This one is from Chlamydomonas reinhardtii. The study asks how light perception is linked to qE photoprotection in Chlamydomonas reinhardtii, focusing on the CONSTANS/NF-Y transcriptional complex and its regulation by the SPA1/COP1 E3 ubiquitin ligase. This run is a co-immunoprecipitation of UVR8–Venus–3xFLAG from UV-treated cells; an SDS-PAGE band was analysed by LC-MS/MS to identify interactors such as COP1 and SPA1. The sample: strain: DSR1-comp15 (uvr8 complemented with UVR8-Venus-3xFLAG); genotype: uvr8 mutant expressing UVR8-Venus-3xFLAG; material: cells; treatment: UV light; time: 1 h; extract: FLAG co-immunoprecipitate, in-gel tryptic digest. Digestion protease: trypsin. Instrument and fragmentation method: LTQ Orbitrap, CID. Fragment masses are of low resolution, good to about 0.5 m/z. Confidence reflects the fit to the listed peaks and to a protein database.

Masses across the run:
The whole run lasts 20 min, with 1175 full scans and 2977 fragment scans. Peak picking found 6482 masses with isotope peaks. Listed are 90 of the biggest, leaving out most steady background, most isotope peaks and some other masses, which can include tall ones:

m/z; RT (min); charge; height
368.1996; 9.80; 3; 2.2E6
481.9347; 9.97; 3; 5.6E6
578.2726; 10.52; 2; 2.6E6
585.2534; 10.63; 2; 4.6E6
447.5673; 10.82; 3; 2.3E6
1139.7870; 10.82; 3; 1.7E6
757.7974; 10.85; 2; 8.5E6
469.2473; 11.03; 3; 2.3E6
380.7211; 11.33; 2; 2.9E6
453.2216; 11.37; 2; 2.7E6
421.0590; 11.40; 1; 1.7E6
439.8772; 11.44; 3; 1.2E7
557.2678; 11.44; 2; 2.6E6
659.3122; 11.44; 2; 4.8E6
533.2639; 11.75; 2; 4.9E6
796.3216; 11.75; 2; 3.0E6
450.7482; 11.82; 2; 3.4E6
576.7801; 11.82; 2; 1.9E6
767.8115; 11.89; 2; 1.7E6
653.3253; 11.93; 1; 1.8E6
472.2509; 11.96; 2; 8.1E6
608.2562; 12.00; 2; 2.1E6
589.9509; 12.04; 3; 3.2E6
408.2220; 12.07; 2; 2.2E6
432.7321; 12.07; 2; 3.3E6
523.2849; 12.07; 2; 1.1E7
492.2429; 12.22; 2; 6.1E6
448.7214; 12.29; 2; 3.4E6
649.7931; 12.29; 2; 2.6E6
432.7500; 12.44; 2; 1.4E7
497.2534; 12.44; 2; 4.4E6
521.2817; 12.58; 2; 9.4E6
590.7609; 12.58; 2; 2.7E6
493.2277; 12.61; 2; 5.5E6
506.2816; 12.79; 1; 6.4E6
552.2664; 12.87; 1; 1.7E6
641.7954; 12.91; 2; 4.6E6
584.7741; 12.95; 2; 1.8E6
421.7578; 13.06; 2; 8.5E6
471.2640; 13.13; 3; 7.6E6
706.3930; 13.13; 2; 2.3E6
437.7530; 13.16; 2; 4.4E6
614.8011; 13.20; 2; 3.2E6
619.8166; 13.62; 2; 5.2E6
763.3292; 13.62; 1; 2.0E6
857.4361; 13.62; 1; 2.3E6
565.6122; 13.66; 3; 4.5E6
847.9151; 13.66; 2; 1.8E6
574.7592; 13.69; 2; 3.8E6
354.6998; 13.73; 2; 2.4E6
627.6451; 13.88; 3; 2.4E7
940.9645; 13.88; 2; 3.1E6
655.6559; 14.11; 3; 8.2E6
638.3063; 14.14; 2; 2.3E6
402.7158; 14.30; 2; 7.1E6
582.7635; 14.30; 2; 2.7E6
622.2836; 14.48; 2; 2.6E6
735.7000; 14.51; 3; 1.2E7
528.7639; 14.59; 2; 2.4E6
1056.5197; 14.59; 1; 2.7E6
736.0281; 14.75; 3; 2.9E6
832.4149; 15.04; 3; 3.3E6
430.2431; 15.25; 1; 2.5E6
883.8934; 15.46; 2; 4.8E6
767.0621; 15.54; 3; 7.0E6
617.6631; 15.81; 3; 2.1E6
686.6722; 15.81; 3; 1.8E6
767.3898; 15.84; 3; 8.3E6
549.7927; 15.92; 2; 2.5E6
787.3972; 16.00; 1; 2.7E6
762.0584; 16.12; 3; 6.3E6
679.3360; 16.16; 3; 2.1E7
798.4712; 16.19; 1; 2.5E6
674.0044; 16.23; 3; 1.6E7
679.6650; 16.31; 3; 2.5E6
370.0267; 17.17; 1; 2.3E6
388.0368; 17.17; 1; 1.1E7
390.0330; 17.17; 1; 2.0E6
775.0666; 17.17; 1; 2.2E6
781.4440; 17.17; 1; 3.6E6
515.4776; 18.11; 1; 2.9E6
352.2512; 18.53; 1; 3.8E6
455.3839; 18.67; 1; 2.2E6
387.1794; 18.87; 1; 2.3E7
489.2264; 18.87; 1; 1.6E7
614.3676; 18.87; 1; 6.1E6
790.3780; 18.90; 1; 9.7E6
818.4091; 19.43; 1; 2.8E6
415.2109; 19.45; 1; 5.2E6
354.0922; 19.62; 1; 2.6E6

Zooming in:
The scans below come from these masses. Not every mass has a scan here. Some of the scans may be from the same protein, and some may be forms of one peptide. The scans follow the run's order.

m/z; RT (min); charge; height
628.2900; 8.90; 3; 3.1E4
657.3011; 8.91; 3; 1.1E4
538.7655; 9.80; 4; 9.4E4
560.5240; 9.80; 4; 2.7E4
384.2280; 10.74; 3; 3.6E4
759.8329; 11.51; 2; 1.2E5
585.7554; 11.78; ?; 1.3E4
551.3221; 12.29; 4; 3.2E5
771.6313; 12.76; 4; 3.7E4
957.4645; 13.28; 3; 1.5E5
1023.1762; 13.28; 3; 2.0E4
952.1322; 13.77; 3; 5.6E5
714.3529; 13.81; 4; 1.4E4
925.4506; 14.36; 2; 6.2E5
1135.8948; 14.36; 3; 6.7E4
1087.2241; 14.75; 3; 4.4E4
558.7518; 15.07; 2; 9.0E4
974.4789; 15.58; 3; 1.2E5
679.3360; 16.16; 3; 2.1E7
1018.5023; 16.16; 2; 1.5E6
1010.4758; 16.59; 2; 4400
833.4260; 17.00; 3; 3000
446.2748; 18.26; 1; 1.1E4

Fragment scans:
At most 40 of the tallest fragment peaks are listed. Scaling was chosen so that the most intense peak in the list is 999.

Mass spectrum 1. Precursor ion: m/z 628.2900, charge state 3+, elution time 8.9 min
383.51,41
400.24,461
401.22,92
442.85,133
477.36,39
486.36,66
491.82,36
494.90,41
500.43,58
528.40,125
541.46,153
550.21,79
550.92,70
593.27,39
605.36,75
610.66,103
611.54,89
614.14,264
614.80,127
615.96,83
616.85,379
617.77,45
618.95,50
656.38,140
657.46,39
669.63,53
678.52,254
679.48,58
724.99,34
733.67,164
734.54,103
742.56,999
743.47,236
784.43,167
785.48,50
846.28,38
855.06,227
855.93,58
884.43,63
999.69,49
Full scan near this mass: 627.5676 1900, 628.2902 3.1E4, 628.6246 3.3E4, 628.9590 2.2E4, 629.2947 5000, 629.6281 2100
Possible identities: {"SGHHSSYQSQQQQPQR": 0.99}
Annotated peaks: [(400.24, "y3+"), (442.85, "b8++"), (477.36, "b9-H2O++"), (486.36, "b9++"), (500.43, "y8++"), (528.40, "y4+"), (541.46, "b10-H2O++"), (550.21, "b10++"), (593.27, "b6+"), (605.36, "b11-H2O++"), (614.14, "b11++"), (656.38, "y5+"), (657.46, "y5+ 13C"), (678.52, "b12++"), (742.56, "b13++"), (784.43, "y6+"), (785.48, "y6+ 13C"), (855.06, "b15++"), (884.43, "b8+")]

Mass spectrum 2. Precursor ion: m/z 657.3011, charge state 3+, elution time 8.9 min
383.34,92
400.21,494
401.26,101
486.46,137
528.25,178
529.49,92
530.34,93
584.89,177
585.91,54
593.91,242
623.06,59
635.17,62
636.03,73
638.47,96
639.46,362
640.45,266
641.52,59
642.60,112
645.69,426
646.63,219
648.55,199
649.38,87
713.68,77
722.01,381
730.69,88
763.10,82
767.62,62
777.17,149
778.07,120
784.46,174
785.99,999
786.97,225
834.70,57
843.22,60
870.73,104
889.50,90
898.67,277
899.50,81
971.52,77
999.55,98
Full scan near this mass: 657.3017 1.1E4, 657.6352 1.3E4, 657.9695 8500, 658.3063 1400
Against scan 1, this peptide measures about 87.03 Da heavier. The peaks in common include scan 1's y3+, y4+ and y6+. Moved by the same mass, divided by the ion's charge: that scan's b8+ to 971.52 (b9+ here), b8++ to 486.46 (b9++ here), b10++ to 593.91 (b11++ here), b12++ to 722.01 (b13++ here), b13++ to 785.99 (b14++ here).
Possible identities: {"SSGHHSSYQSQQQQPQR": 0.99}
Annotated peaks: [(400.21, "y3+"), (401.26, "y3+ 13C"), (486.46, "b9++"), (528.25, "y4+"), (584.89, "b11-H2O++"), (593.91, "b11++"), (645.69, "y10++"), (722.01, "b13++"), (784.46, "y6+"), (785.99, "b14++"), (834.70, "b15++"), (843.22, "b8+"), (889.50, "b16-H2O++ or y15-H2O++"), (898.67, "y15++ or b16++"), (971.52, "b9+"), (999.55, "y8+")]

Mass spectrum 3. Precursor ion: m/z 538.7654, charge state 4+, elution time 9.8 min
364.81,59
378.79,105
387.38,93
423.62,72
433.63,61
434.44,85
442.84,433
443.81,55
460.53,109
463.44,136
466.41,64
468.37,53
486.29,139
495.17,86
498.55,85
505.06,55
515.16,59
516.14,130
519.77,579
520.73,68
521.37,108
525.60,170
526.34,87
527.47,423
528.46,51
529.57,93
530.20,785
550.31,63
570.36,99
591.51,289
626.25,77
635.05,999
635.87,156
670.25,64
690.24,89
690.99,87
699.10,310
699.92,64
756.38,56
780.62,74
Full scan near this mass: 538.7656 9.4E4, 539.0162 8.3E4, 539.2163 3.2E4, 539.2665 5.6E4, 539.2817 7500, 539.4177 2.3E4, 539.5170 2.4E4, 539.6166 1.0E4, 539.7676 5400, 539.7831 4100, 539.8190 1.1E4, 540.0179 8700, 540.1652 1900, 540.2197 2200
Relative to scan 1, the neutral mass is about 269.18 Da heavier. The peaks in common include that scan's b8++, b9++ and b10++. Shifted by that mass, divided by the ion's charge: that scan's y8++ to 635.05 (y10++ here).
Possible identities: {"SGHHSSYQSQQQQPQRLR": 0.99}
Annotated peaks: [(378.79, "b7++"), (442.84, "b8++"), (463.44, "y7++"), (486.29, "b9++"), (527.47, "y8++ or b14+++"), (550.31, "b10++"), (570.36, "b15+++"), (591.51, "y9++"), (635.05, "y10++"), (699.10, "y11++"), (756.38, "b7+")]

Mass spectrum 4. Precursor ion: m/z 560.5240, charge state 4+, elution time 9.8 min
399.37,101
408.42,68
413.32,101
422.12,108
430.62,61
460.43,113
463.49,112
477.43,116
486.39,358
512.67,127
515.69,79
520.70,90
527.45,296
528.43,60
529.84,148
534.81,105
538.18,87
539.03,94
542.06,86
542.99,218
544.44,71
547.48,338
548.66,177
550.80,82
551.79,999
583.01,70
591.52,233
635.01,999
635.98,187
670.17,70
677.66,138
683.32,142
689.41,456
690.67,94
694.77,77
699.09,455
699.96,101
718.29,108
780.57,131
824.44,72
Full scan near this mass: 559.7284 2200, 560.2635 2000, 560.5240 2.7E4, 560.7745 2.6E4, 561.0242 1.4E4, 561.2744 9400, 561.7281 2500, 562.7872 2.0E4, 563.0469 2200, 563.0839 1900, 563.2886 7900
Compared with scan 3, this peptide measures about 87.03 Da heavier. The two peak together, so the shorter may have broken off the longer in the ion source. Recurring here: scan 3's y7++, y9++, y10++ and y11++. Shifted by that mass, divided by the ion's charge: that scan's b8++ to 486.39 (b9++ here), b9++ to 529.84 (b10++ here).
Possible identities: {"SSGHHSSYQSQQQQPQRLR": 0.99}
Annotated peaks: [(399.37, "y6++"), (463.49, "y7++"), (486.39, "b9++"), (520.70, "b10-H2O++ or y12+++"), (527.45, "y8++"), (529.84, "b10++"), (591.52, "y9++"), (635.01, "y10++"), (670.17, "y16+++"), (689.41, "y17+++ or b18+++"), (699.09, "y11++"), (718.29, "y18+++"), (780.57, "y12++")]

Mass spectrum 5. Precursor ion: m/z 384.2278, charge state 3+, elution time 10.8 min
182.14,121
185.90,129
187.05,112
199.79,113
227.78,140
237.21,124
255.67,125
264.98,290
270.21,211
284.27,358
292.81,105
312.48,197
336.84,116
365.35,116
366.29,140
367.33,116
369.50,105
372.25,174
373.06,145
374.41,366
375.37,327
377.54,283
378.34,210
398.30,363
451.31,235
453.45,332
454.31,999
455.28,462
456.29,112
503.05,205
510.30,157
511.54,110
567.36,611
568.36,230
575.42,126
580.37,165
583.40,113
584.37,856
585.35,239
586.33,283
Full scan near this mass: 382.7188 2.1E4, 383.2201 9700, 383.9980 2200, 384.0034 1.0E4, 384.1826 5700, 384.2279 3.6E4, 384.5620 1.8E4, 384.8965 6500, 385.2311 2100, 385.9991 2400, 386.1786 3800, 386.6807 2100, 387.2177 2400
Possible identities: {"RLQGEIAHVK": 0.99}
Annotated peaks: [(199.79, "b3++"), (270.21, "b2+"), (284.27, "y5++"), (292.81, "b5++"), (377.54, "y7++"), (398.30, "b3+"), (453.45, "b8++"), (454.31, "y4+"), (503.05, "b9++"), (567.36, "y5+"), (568.36, "y5+ 13C"), (584.37, "b5+"), (585.35, "b5+ 13C")]

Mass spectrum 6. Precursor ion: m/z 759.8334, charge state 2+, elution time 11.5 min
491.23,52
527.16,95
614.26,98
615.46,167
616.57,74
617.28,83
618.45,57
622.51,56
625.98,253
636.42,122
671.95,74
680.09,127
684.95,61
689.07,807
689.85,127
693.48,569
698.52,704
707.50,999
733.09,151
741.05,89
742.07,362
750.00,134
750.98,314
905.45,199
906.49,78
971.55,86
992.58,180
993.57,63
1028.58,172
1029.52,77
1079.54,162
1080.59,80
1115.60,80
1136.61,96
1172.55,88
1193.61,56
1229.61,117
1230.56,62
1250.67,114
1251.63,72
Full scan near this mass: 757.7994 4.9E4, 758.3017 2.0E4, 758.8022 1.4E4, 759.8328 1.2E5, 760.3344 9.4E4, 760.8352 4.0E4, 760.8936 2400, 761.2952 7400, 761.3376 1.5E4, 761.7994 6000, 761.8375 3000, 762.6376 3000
Possible identities: {"AAFGGSGGRGSSSGGGYS": 0.99}
Annotated peaks: [(491.23, "b6+"), (527.16, "y6+"), (614.26, "y7+"), (615.46, "y15++"), (625.98, "b16++"), (680.09, "y16-H2O++"), (689.07, "y16++"), (707.50, "b17++"), (750.98, "p-H2O++"), (905.45, "b11+"), (906.49, "b11+ 13C"), (971.55, "y11+"), (992.58, "b12+"), (993.57, "b12+ 13C"), (1028.58, "y12+"), (1029.52, "y12+ 13C"), (1079.54, "b13+"), (1080.59, "b13+ 13C"), (1115.60, "y13+"), (1136.61, "b14+"), (1172.55, "y14+"), (1193.61, "b15+"), (1229.61, "y15+"), (1230.56, "y15+ 13C"), (1250.67, "b16+"), (1251.63, "b16+ 13C")]

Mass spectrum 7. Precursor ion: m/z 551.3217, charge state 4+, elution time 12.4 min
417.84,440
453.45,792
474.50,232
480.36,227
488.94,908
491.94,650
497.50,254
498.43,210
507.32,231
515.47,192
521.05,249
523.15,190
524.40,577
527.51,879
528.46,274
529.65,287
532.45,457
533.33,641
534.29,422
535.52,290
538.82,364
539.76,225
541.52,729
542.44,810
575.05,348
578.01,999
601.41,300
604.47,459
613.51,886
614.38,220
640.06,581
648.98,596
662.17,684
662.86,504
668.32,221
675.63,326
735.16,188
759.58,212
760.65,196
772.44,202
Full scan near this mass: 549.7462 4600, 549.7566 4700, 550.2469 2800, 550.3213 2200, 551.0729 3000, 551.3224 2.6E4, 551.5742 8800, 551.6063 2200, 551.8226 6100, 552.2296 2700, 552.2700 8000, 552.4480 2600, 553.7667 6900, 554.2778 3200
Possible identities: {"AQPKPAAVAAAATAAPGAGLGKRR at M+1": 0.85, "none of these": 0.15}
Annotated peaks: [(417.84, "b9++"), (453.45, "b10++"), (488.94, "b11++"), (515.47, "b12-H2O++"), (524.40, "b12++"), (575.05, "b13++"), (578.01, "y12++"), (613.51, "y13++"), (648.98, "y14++"), (668.32, "y22+++ or y6-H2O+")]

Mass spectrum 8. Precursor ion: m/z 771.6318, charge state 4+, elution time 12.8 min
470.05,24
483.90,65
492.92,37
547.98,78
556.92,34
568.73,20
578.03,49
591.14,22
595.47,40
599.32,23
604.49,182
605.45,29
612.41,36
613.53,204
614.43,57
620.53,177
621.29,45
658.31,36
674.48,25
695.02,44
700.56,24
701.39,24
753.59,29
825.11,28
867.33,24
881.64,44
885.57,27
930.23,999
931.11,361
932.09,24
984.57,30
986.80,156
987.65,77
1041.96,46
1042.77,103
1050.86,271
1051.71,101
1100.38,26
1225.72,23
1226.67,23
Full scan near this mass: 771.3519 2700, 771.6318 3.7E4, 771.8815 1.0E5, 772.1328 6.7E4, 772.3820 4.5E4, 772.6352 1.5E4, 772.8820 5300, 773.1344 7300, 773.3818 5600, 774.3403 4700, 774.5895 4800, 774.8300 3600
Possible identities: {"GRGAAGAAN(deam)GTVQLPPYAHTTAAM(ox)QPSQQSK": 0.80, "none of these": 0.20}
Annotated peaks: [(492.92, "b12++"), (556.92, "b13++"), (604.49, "b14-H2O++"), (612.41, "b8+"), (613.53, "b14++"), (620.53, "y17+++"), (674.48, "y6+"), (867.33, "b11-H2O+"), (881.64, "y16++"), (930.23, "y17++"), (984.57, "b12+"), (986.80, "y18++"), (1050.86, "y19++"), (1225.72, "b14+")]

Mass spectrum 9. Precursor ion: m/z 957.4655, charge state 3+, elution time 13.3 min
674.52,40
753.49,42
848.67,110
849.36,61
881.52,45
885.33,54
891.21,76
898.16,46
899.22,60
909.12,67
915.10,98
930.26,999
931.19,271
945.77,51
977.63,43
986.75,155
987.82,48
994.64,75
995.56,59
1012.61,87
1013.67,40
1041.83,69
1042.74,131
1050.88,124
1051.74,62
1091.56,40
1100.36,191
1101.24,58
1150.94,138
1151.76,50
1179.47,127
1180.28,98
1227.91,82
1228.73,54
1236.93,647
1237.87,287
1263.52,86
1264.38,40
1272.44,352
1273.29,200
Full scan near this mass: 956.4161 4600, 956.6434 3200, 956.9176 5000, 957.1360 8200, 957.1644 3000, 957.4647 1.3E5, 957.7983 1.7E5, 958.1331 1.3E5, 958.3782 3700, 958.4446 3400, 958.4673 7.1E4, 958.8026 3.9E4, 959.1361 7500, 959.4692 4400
Possible identities: {"GAAGAAN(deam)GTVQLPPYAHTTAAM(ox)QPSQQSK": 0.50, "none of these": 0.50}
Annotated peaks: [(674.52, "y6+"), (848.67, "y24+++"), (915.10, "y27+++"), (930.26, "y17++"), (986.75, "y18++"), (1012.61, "b12+"), (1013.67, "b12+ 13C"), (1050.88, "y19++"), (1100.36, "y20++"), (1150.94, "y21++"), (1179.47, "y22++"), (1236.93, "y23++"), (1272.44, "y24++")]

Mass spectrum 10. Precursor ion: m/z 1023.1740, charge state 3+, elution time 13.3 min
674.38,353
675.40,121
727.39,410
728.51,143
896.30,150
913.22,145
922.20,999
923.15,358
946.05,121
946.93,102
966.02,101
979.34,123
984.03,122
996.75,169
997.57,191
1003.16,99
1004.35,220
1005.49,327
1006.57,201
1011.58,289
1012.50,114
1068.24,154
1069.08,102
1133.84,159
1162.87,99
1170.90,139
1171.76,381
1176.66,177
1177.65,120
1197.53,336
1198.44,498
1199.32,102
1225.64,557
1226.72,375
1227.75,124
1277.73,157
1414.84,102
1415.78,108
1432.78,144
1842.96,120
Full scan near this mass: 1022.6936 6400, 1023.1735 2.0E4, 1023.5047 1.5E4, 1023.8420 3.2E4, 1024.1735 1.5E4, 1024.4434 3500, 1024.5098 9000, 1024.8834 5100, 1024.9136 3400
Possible identities: {"GRGAAGAAN(deam)GTVQLPPYAHTTAAMQPSQQSK": 0.75, "none of these": 0.25}
Annotated peaks: [(674.38, "y6+"), (675.40, "y6+ 13C"), (727.39, "b9+"), (728.51, "b9+ 13C"), (896.30, "b19++"), (913.22, "y17-H2O++"), (922.20, "y17++"), (1004.35, "y30+++ or y9+"), (1068.24, "b23++"), (1133.84, "b24++ or y21-H2O++"), (1176.66, "y11+"), (1177.65, "y11+ 13C"), (1197.53, "b25++"), (1225.64, "b14+"), (1226.72, "b14+ 13C"), (1277.73, "y12+"), (1414.84, "y13+"), (1415.78, "y13+ 13C"), (1842.96, "y17+")]

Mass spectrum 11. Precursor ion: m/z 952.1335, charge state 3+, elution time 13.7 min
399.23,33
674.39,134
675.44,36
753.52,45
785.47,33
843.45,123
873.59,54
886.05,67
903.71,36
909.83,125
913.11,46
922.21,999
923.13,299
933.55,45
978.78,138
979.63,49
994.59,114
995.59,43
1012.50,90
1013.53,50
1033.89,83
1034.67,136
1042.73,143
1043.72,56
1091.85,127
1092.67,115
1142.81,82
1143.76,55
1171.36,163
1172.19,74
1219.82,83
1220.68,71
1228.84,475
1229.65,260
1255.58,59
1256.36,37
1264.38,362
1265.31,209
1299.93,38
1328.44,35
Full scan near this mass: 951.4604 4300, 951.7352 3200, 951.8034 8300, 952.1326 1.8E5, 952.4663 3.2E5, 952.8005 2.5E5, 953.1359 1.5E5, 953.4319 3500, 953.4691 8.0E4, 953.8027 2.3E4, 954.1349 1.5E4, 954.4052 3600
Possible identities: {"GAAGAAN(deam)GTVQLPPYAHTTAAMQPSQQSK": 0.85, "none of these": 0.15}
Annotated peaks: [(399.23, "b6+"), (674.39, "y6+"), (675.44, "y6+ 13C"), (785.47, "y7-NH3+"), (843.45, "y24+++"), (873.59, "y16++"), (886.05, "y26+++"), (909.83, "y27+++"), (913.11, "y17-H2O++"), (922.21, "y17++"), (933.55, "y8+"), (978.78, "y18++"), (994.59, "b12-H2O+"), (995.59, "b12-H2O+ 13C"), (1012.50, "b12+"), (1013.53, "b12+ 13C"), (1033.89, "y19-H2O++ or y19-NH3++"), (1042.73, "y19++"), (1142.81, "y21++"), (1171.36, "y22++"), (1219.82, "y23-H2O++"), (1228.84, "y23++"), (1264.38, "y24++"), (1299.93, "y25++"), (1328.44, "y26++")]

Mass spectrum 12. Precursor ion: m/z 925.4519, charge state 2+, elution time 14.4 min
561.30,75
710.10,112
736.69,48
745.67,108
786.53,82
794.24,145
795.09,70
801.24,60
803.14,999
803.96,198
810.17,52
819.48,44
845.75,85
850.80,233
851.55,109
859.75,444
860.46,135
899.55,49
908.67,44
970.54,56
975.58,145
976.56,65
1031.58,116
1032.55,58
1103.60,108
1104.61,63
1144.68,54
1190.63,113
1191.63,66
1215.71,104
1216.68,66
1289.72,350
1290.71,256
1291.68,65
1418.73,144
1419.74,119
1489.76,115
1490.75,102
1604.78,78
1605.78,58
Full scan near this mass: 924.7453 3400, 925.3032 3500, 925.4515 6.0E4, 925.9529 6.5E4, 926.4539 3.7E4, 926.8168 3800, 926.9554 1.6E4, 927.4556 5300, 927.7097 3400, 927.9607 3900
Possible identities: {"YENEVALRQSVEADIN": 0.99}
Annotated peaks: [(561.30, "y5+"), (710.10, "b12++"), (745.67, "b13++"), (803.14, "b14++"), (819.48, "b7+"), (859.75, "b15++"), (975.58, "b8+"), (976.56, "b8+ 13C"), (1031.58, "y9+"), (1032.55, "y9+ 13C"), (1103.60, "b9+"), (1104.61, "b9+ 13C"), (1144.68, "y10+"), (1190.63, "b10+"), (1191.63, "b10+ 13C"), (1215.71, "y11+"), (1216.68, "y11+ 13C"), (1289.72, "b11+"), (1290.71, "b11+ 13C"), (1418.73, "b12+"), (1419.74, "b12+ 13C"), (1489.76, "b13+"), (1490.75, "b13+ 13C"), (1604.78, "b14+"), (1605.78, "b14+ 13C")]

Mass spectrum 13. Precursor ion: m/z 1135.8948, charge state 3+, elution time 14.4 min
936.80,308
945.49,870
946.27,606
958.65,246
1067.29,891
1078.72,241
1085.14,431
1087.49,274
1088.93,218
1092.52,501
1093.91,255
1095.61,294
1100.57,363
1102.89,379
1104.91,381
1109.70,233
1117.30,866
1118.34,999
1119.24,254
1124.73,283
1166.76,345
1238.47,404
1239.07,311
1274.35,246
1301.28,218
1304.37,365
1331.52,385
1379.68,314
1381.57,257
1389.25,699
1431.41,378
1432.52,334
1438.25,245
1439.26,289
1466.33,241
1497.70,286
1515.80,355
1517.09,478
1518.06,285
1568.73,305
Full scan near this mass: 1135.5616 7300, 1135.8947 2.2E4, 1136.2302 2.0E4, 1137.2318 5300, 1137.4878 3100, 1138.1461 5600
Possible identities: {"GSTAAAVAASAAGSGAAGWPRGGSMSGTTASGVVATTPR at M+1": 0.75, "none of these": 0.25}
Annotated peaks: [(945.49, "y20++"), (958.65, "y10+"), (1067.29, "y22++"), (1102.89, "y23++"), (1166.76, "y25++"), (1238.47, "y27++"), (1274.35, "y28++"), (1331.52, "b32++"), (1381.57, "b33++"), (1466.33, "b35++"), (1497.70, "b19-H2O+"), (1515.80, "b19+"), (1517.09, "b36++")]

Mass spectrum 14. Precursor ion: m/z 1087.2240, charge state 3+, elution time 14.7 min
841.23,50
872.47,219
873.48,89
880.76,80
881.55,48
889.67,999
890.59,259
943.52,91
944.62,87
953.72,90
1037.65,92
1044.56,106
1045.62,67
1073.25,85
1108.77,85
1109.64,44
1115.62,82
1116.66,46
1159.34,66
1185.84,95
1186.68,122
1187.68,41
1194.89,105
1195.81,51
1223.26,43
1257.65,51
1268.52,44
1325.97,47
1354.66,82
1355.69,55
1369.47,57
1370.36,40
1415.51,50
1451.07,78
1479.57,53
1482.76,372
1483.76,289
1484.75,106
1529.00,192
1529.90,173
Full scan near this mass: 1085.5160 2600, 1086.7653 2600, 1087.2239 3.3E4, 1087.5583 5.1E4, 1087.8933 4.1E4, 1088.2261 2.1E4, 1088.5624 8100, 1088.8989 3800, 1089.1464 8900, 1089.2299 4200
Possible identities: {"M(ox)VLYSN(deam)GRVAFVQPPPSAAAAATAGQQQQVGK": 0.75, "none of these": 0.25}
Annotated peaks: [(841.23, "y18++"), (872.47, "y8+"), (873.48, "y8+ 13C"), (889.67, "y19++"), (943.52, "y9+"), (953.72, "y20++"), (1037.65, "b20++ or b9+"), (1044.56, "y10+"), (1045.62, "y10+ 13C"), (1073.25, "b21++"), (1108.77, "b22++"), (1115.62, "y11+"), (1116.66, "y11+ 13C"), (1159.34, "b23++"), (1185.84, "b24-H2O++"), (1186.68, "y12+"), (1187.68, "y12+ 13C"), (1194.89, "b24++"), (1223.26, "b25++"), (1257.65, "y13+"), (1325.97, "y27++"), (1354.66, "b12+"), (1355.69, "b12+ 13C"), (1369.47, "y28++"), (1415.51, "b28++"), (1482.76, "b13+"), (1483.76, "b13+ 13C"), (1529.00, "b30++")]

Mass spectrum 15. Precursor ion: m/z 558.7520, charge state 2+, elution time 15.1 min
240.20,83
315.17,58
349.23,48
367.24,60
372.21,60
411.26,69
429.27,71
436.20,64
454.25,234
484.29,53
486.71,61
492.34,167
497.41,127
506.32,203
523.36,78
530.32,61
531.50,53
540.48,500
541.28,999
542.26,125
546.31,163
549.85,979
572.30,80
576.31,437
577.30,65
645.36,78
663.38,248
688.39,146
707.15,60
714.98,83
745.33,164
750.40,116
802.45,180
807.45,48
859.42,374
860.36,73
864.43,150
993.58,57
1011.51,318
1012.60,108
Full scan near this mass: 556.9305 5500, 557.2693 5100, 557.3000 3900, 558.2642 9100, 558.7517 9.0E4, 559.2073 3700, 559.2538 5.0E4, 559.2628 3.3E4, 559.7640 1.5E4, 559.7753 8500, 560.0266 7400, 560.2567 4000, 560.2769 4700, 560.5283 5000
Possible identities: {"GSLGGGFSSGGFS": 0.99}
Annotated peaks: [(240.20, "b3-H2O+"), (315.17, "b4+"), (349.23, "y4-H2O+"), (367.24, "y4+"), (372.21, "b5+"), (411.26, "b6-H2O+"), (429.27, "b6+"), (436.20, "y5-H2O+"), (454.25, "y5+"), (523.36, "y6-H2O+"), (541.28, "y6+"), (542.26, "y6+ 13C"), (549.85, "p-H2O++"), (576.31, "b7+"), (577.30, "b7+ 13C"), (645.36, "b8-H2O+"), (663.38, "b8+"), (688.39, "y7+"), (745.33, "y8+"), (750.40, "b9+"), (802.45, "y9+"), (807.45, "b10+"), (859.42, "y10+"), (860.36, "y10+ 13C"), (864.43, "b11+"), (993.58, "b12-H2O+"), (1011.51, "b12+"), (1012.60, "b12+ 13C")]

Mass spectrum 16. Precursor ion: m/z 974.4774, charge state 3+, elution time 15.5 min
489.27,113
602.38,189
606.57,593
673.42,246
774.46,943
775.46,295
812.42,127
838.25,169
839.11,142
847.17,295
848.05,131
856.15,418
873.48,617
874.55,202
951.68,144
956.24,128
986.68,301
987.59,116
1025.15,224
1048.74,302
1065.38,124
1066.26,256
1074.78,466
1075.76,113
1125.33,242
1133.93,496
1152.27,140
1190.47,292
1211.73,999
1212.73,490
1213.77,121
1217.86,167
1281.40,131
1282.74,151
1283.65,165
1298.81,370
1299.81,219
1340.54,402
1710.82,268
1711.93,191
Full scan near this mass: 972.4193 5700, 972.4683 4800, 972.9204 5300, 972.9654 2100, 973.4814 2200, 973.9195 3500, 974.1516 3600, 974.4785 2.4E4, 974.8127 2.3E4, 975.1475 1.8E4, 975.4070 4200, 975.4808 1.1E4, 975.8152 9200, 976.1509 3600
Possible identities: {"NQN(deam)GQLGLGHTNDC(cam)LSPQLVTALQGER": 0.65, "NQNGQLGLGHTN(deam)DC(cam)LSPQLVTALQGER": 0.15, "none of these": 0.20}
Annotated peaks for the first candidate: [(489.27, "y4+"), (602.38, "y5+"), (606.57, "y11++"), (673.42, "y6+"), (774.46, "y7+"), (775.46, "y7+ 13C"), (812.42, "b15++"), (847.17, "b16-H2O++"), (856.15, "b16++"), (873.48, "y8+"), (874.55, "y8+ 13C"), (951.68, "y17++"), (986.68, "y9+"), (987.59, "y9+ 13C"), (1025.15, "b19++"), (1048.74, "y19++"), (1074.78, "b20++"), (1125.33, "b21++"), (1133.93, "y21++"), (1190.47, "y22++"), (1211.73, "y11+"), (1212.73, "y11+ 13C"), (1281.40, "b24++"), (1282.74, "y24++"), (1298.81, "y12+"), (1299.81, "y12+ 13C"), (1340.54, "y25++"), (1710.82, "b16+"), (1711.93, "b16+ 13C")]

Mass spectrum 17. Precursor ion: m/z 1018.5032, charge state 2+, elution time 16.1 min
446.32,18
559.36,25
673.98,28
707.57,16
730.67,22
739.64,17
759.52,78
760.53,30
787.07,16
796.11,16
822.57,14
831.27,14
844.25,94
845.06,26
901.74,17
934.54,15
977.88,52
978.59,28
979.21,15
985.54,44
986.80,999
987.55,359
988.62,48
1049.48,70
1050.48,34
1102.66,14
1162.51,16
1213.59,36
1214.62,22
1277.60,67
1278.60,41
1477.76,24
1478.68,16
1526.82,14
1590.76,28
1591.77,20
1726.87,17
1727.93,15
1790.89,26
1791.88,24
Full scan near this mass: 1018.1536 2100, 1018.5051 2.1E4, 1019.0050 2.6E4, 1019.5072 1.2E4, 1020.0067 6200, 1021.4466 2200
Possible identities: {"SM(ox)DNSRNLDLDSIIAEVK": 0.99}
Annotated peaks: [(446.32, "y4+"), (559.36, "y5+"), (759.52, "y7+"), (760.53, "y7+ 13C"), (844.25, "y15++"), (1049.48, "b9+"), (1050.48, "b9+ 13C"), (1162.51, "b10+"), (1277.60, "b11+"), (1278.60, "b11+ 13C"), (1477.76, "b13+"), (1478.68, "b13+ 13C"), (1590.76, "b14+"), (1591.77, "b14+ 13C"), (1790.89, "b16+"), (1791.88, "b16+ 13C")]

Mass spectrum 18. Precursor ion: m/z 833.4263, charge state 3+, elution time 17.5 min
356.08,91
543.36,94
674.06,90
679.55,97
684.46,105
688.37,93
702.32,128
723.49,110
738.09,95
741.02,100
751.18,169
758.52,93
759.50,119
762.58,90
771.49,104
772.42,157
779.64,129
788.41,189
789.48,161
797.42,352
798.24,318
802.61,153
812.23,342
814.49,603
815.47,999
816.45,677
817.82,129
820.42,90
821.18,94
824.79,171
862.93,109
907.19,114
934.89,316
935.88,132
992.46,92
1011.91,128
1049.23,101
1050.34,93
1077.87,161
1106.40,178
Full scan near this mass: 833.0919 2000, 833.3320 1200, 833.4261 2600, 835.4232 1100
Possible identities: {"GGGGGGGGGDGSGSAGAIAAARPVLELTAR at M+2": 0.60, "none of these": 0.40}
Annotated peaks: [(684.46, "y6-H2O+"), (702.32, "y6+"), (812.23, "b13-H2O+"), (862.93, "y18++"), (934.89, "y20++"), (992.46, "y21++"), (1049.23, "y23++"), (1077.87, "y24++"), (1106.40, "y25++")]

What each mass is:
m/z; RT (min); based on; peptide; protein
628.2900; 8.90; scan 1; SGHHSSYQSQQQQPQR; COP1 (A0A141CN33)
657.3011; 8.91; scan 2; SSGHHSSYQSQQQQPQR; COP1 (A0A141CN33)
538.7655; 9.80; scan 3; SGHHSSYQSQQQQPQRLR; COP1 (A0A141CN33)
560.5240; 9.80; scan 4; SSGHHSSYQSQQQQPQRLR; COP1 (A0A141CN33)
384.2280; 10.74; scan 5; RLQGEIAHVK; KRT2 of Homo sapiens (or a close relative), a contaminant
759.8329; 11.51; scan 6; AAFGGSGGRGSSSGGGYS; KRT2 of Homo sapiens (or a close relative), a contaminant
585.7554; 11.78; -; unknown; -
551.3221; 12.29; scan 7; AQPKPAAVAAAATAAPGAGLGKRR at M+1; COP1 (A0A141CN33)
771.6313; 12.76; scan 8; GRGAAGAAN(deam)GTVQLPPYAHTTAAM(ox)QPSQQSK (uncertain); COP1 (A0A141CN33), if the peptide is right
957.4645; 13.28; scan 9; GAAGAAN(deam)GTVQLPPYAHTTAAM(ox)QPSQQSK (only a guess); COP1 (A0A141CN33), if the peptide is right
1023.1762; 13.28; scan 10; GRGAAGAAN(deam)GTVQLPPYAHTTAAMQPSQQSK (uncertain); COP1 (A0A141CN33), if the peptide is right
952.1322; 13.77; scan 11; GAAGAAN(deam)GTVQLPPYAHTTAAMQPSQQSK; COP1 (A0A141CN33)
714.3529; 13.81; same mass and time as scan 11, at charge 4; GAAGAAN(deam)GTVQLPPYAHTTAAMQPSQQSK; COP1 (A0A141CN33)
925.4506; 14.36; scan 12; YENEVALRQSVEADIN; KRT10 of Homo sapiens (or a close relative), a contaminant
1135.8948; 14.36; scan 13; GSTAAAVAASAAGSGAAGWPRGGSMSGTTASGVVATTPR at M+1 (uncertain); Response regulatory domain-containing protein (A0A2K3D199), if the peptide is right
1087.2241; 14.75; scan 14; M(ox)VLYSN(deam)GRVAFVQPPPSAAAAATAGQQQQVGK (uncertain); Response regulatory domain-containing protein (A0A2K3D199), if the peptide is right
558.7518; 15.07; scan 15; GSLGGGFSSGGFS; KRT10 of Homo sapiens (or a close relative), a contaminant
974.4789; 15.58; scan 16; NQN(deam)GQLGLGHTNDC(cam)LSPQLVTALQGER (uncertain); UV-B photoreceptor (A0A141CN32), if the peptide is right
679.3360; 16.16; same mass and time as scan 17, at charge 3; SM(ox)DNSRNLDLDSIIAEVK; KRT2 of Homo sapiens (or a close relative), a contaminant
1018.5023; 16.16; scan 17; SM(ox)DNSRNLDLDSIIAEVK; KRT2 of Homo sapiens (or a close relative), a contaminant
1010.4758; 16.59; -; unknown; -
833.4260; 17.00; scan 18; GGGGGGGGGDGSGSAGAIAAARPVLELTAR at M+2 (uncertain); COP1 (A0A141CN33), if the peptide is right
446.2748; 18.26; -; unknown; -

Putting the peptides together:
- Scans 1, 2, 3, 4, 7 and 11: 6 peptides of COP1 (CHLRE_02g085050v5, A0A141CN33). These scans cover residues 189-207, 664-687 and 711-739 of its 1443 residues. Scans 8, 9, 10 and 18 may belong here too.
- Scans 5, 6 and 17: 3 peptides of Keratin, type II cytoskeletal 2 epidermal (KRT2, P35908, Homo sapiens), a common contaminant. These scans cover residues 336-353, 405-414 and 516-533 of its 639 residues.
- Scans 12 and 15: 2 peptides of Keratin, type I cytoskeletal 10 (KRT10, P13645, Homo sapiens), a common contaminant. These scans cover residues 41-53 and 238-253 of its 584 residues.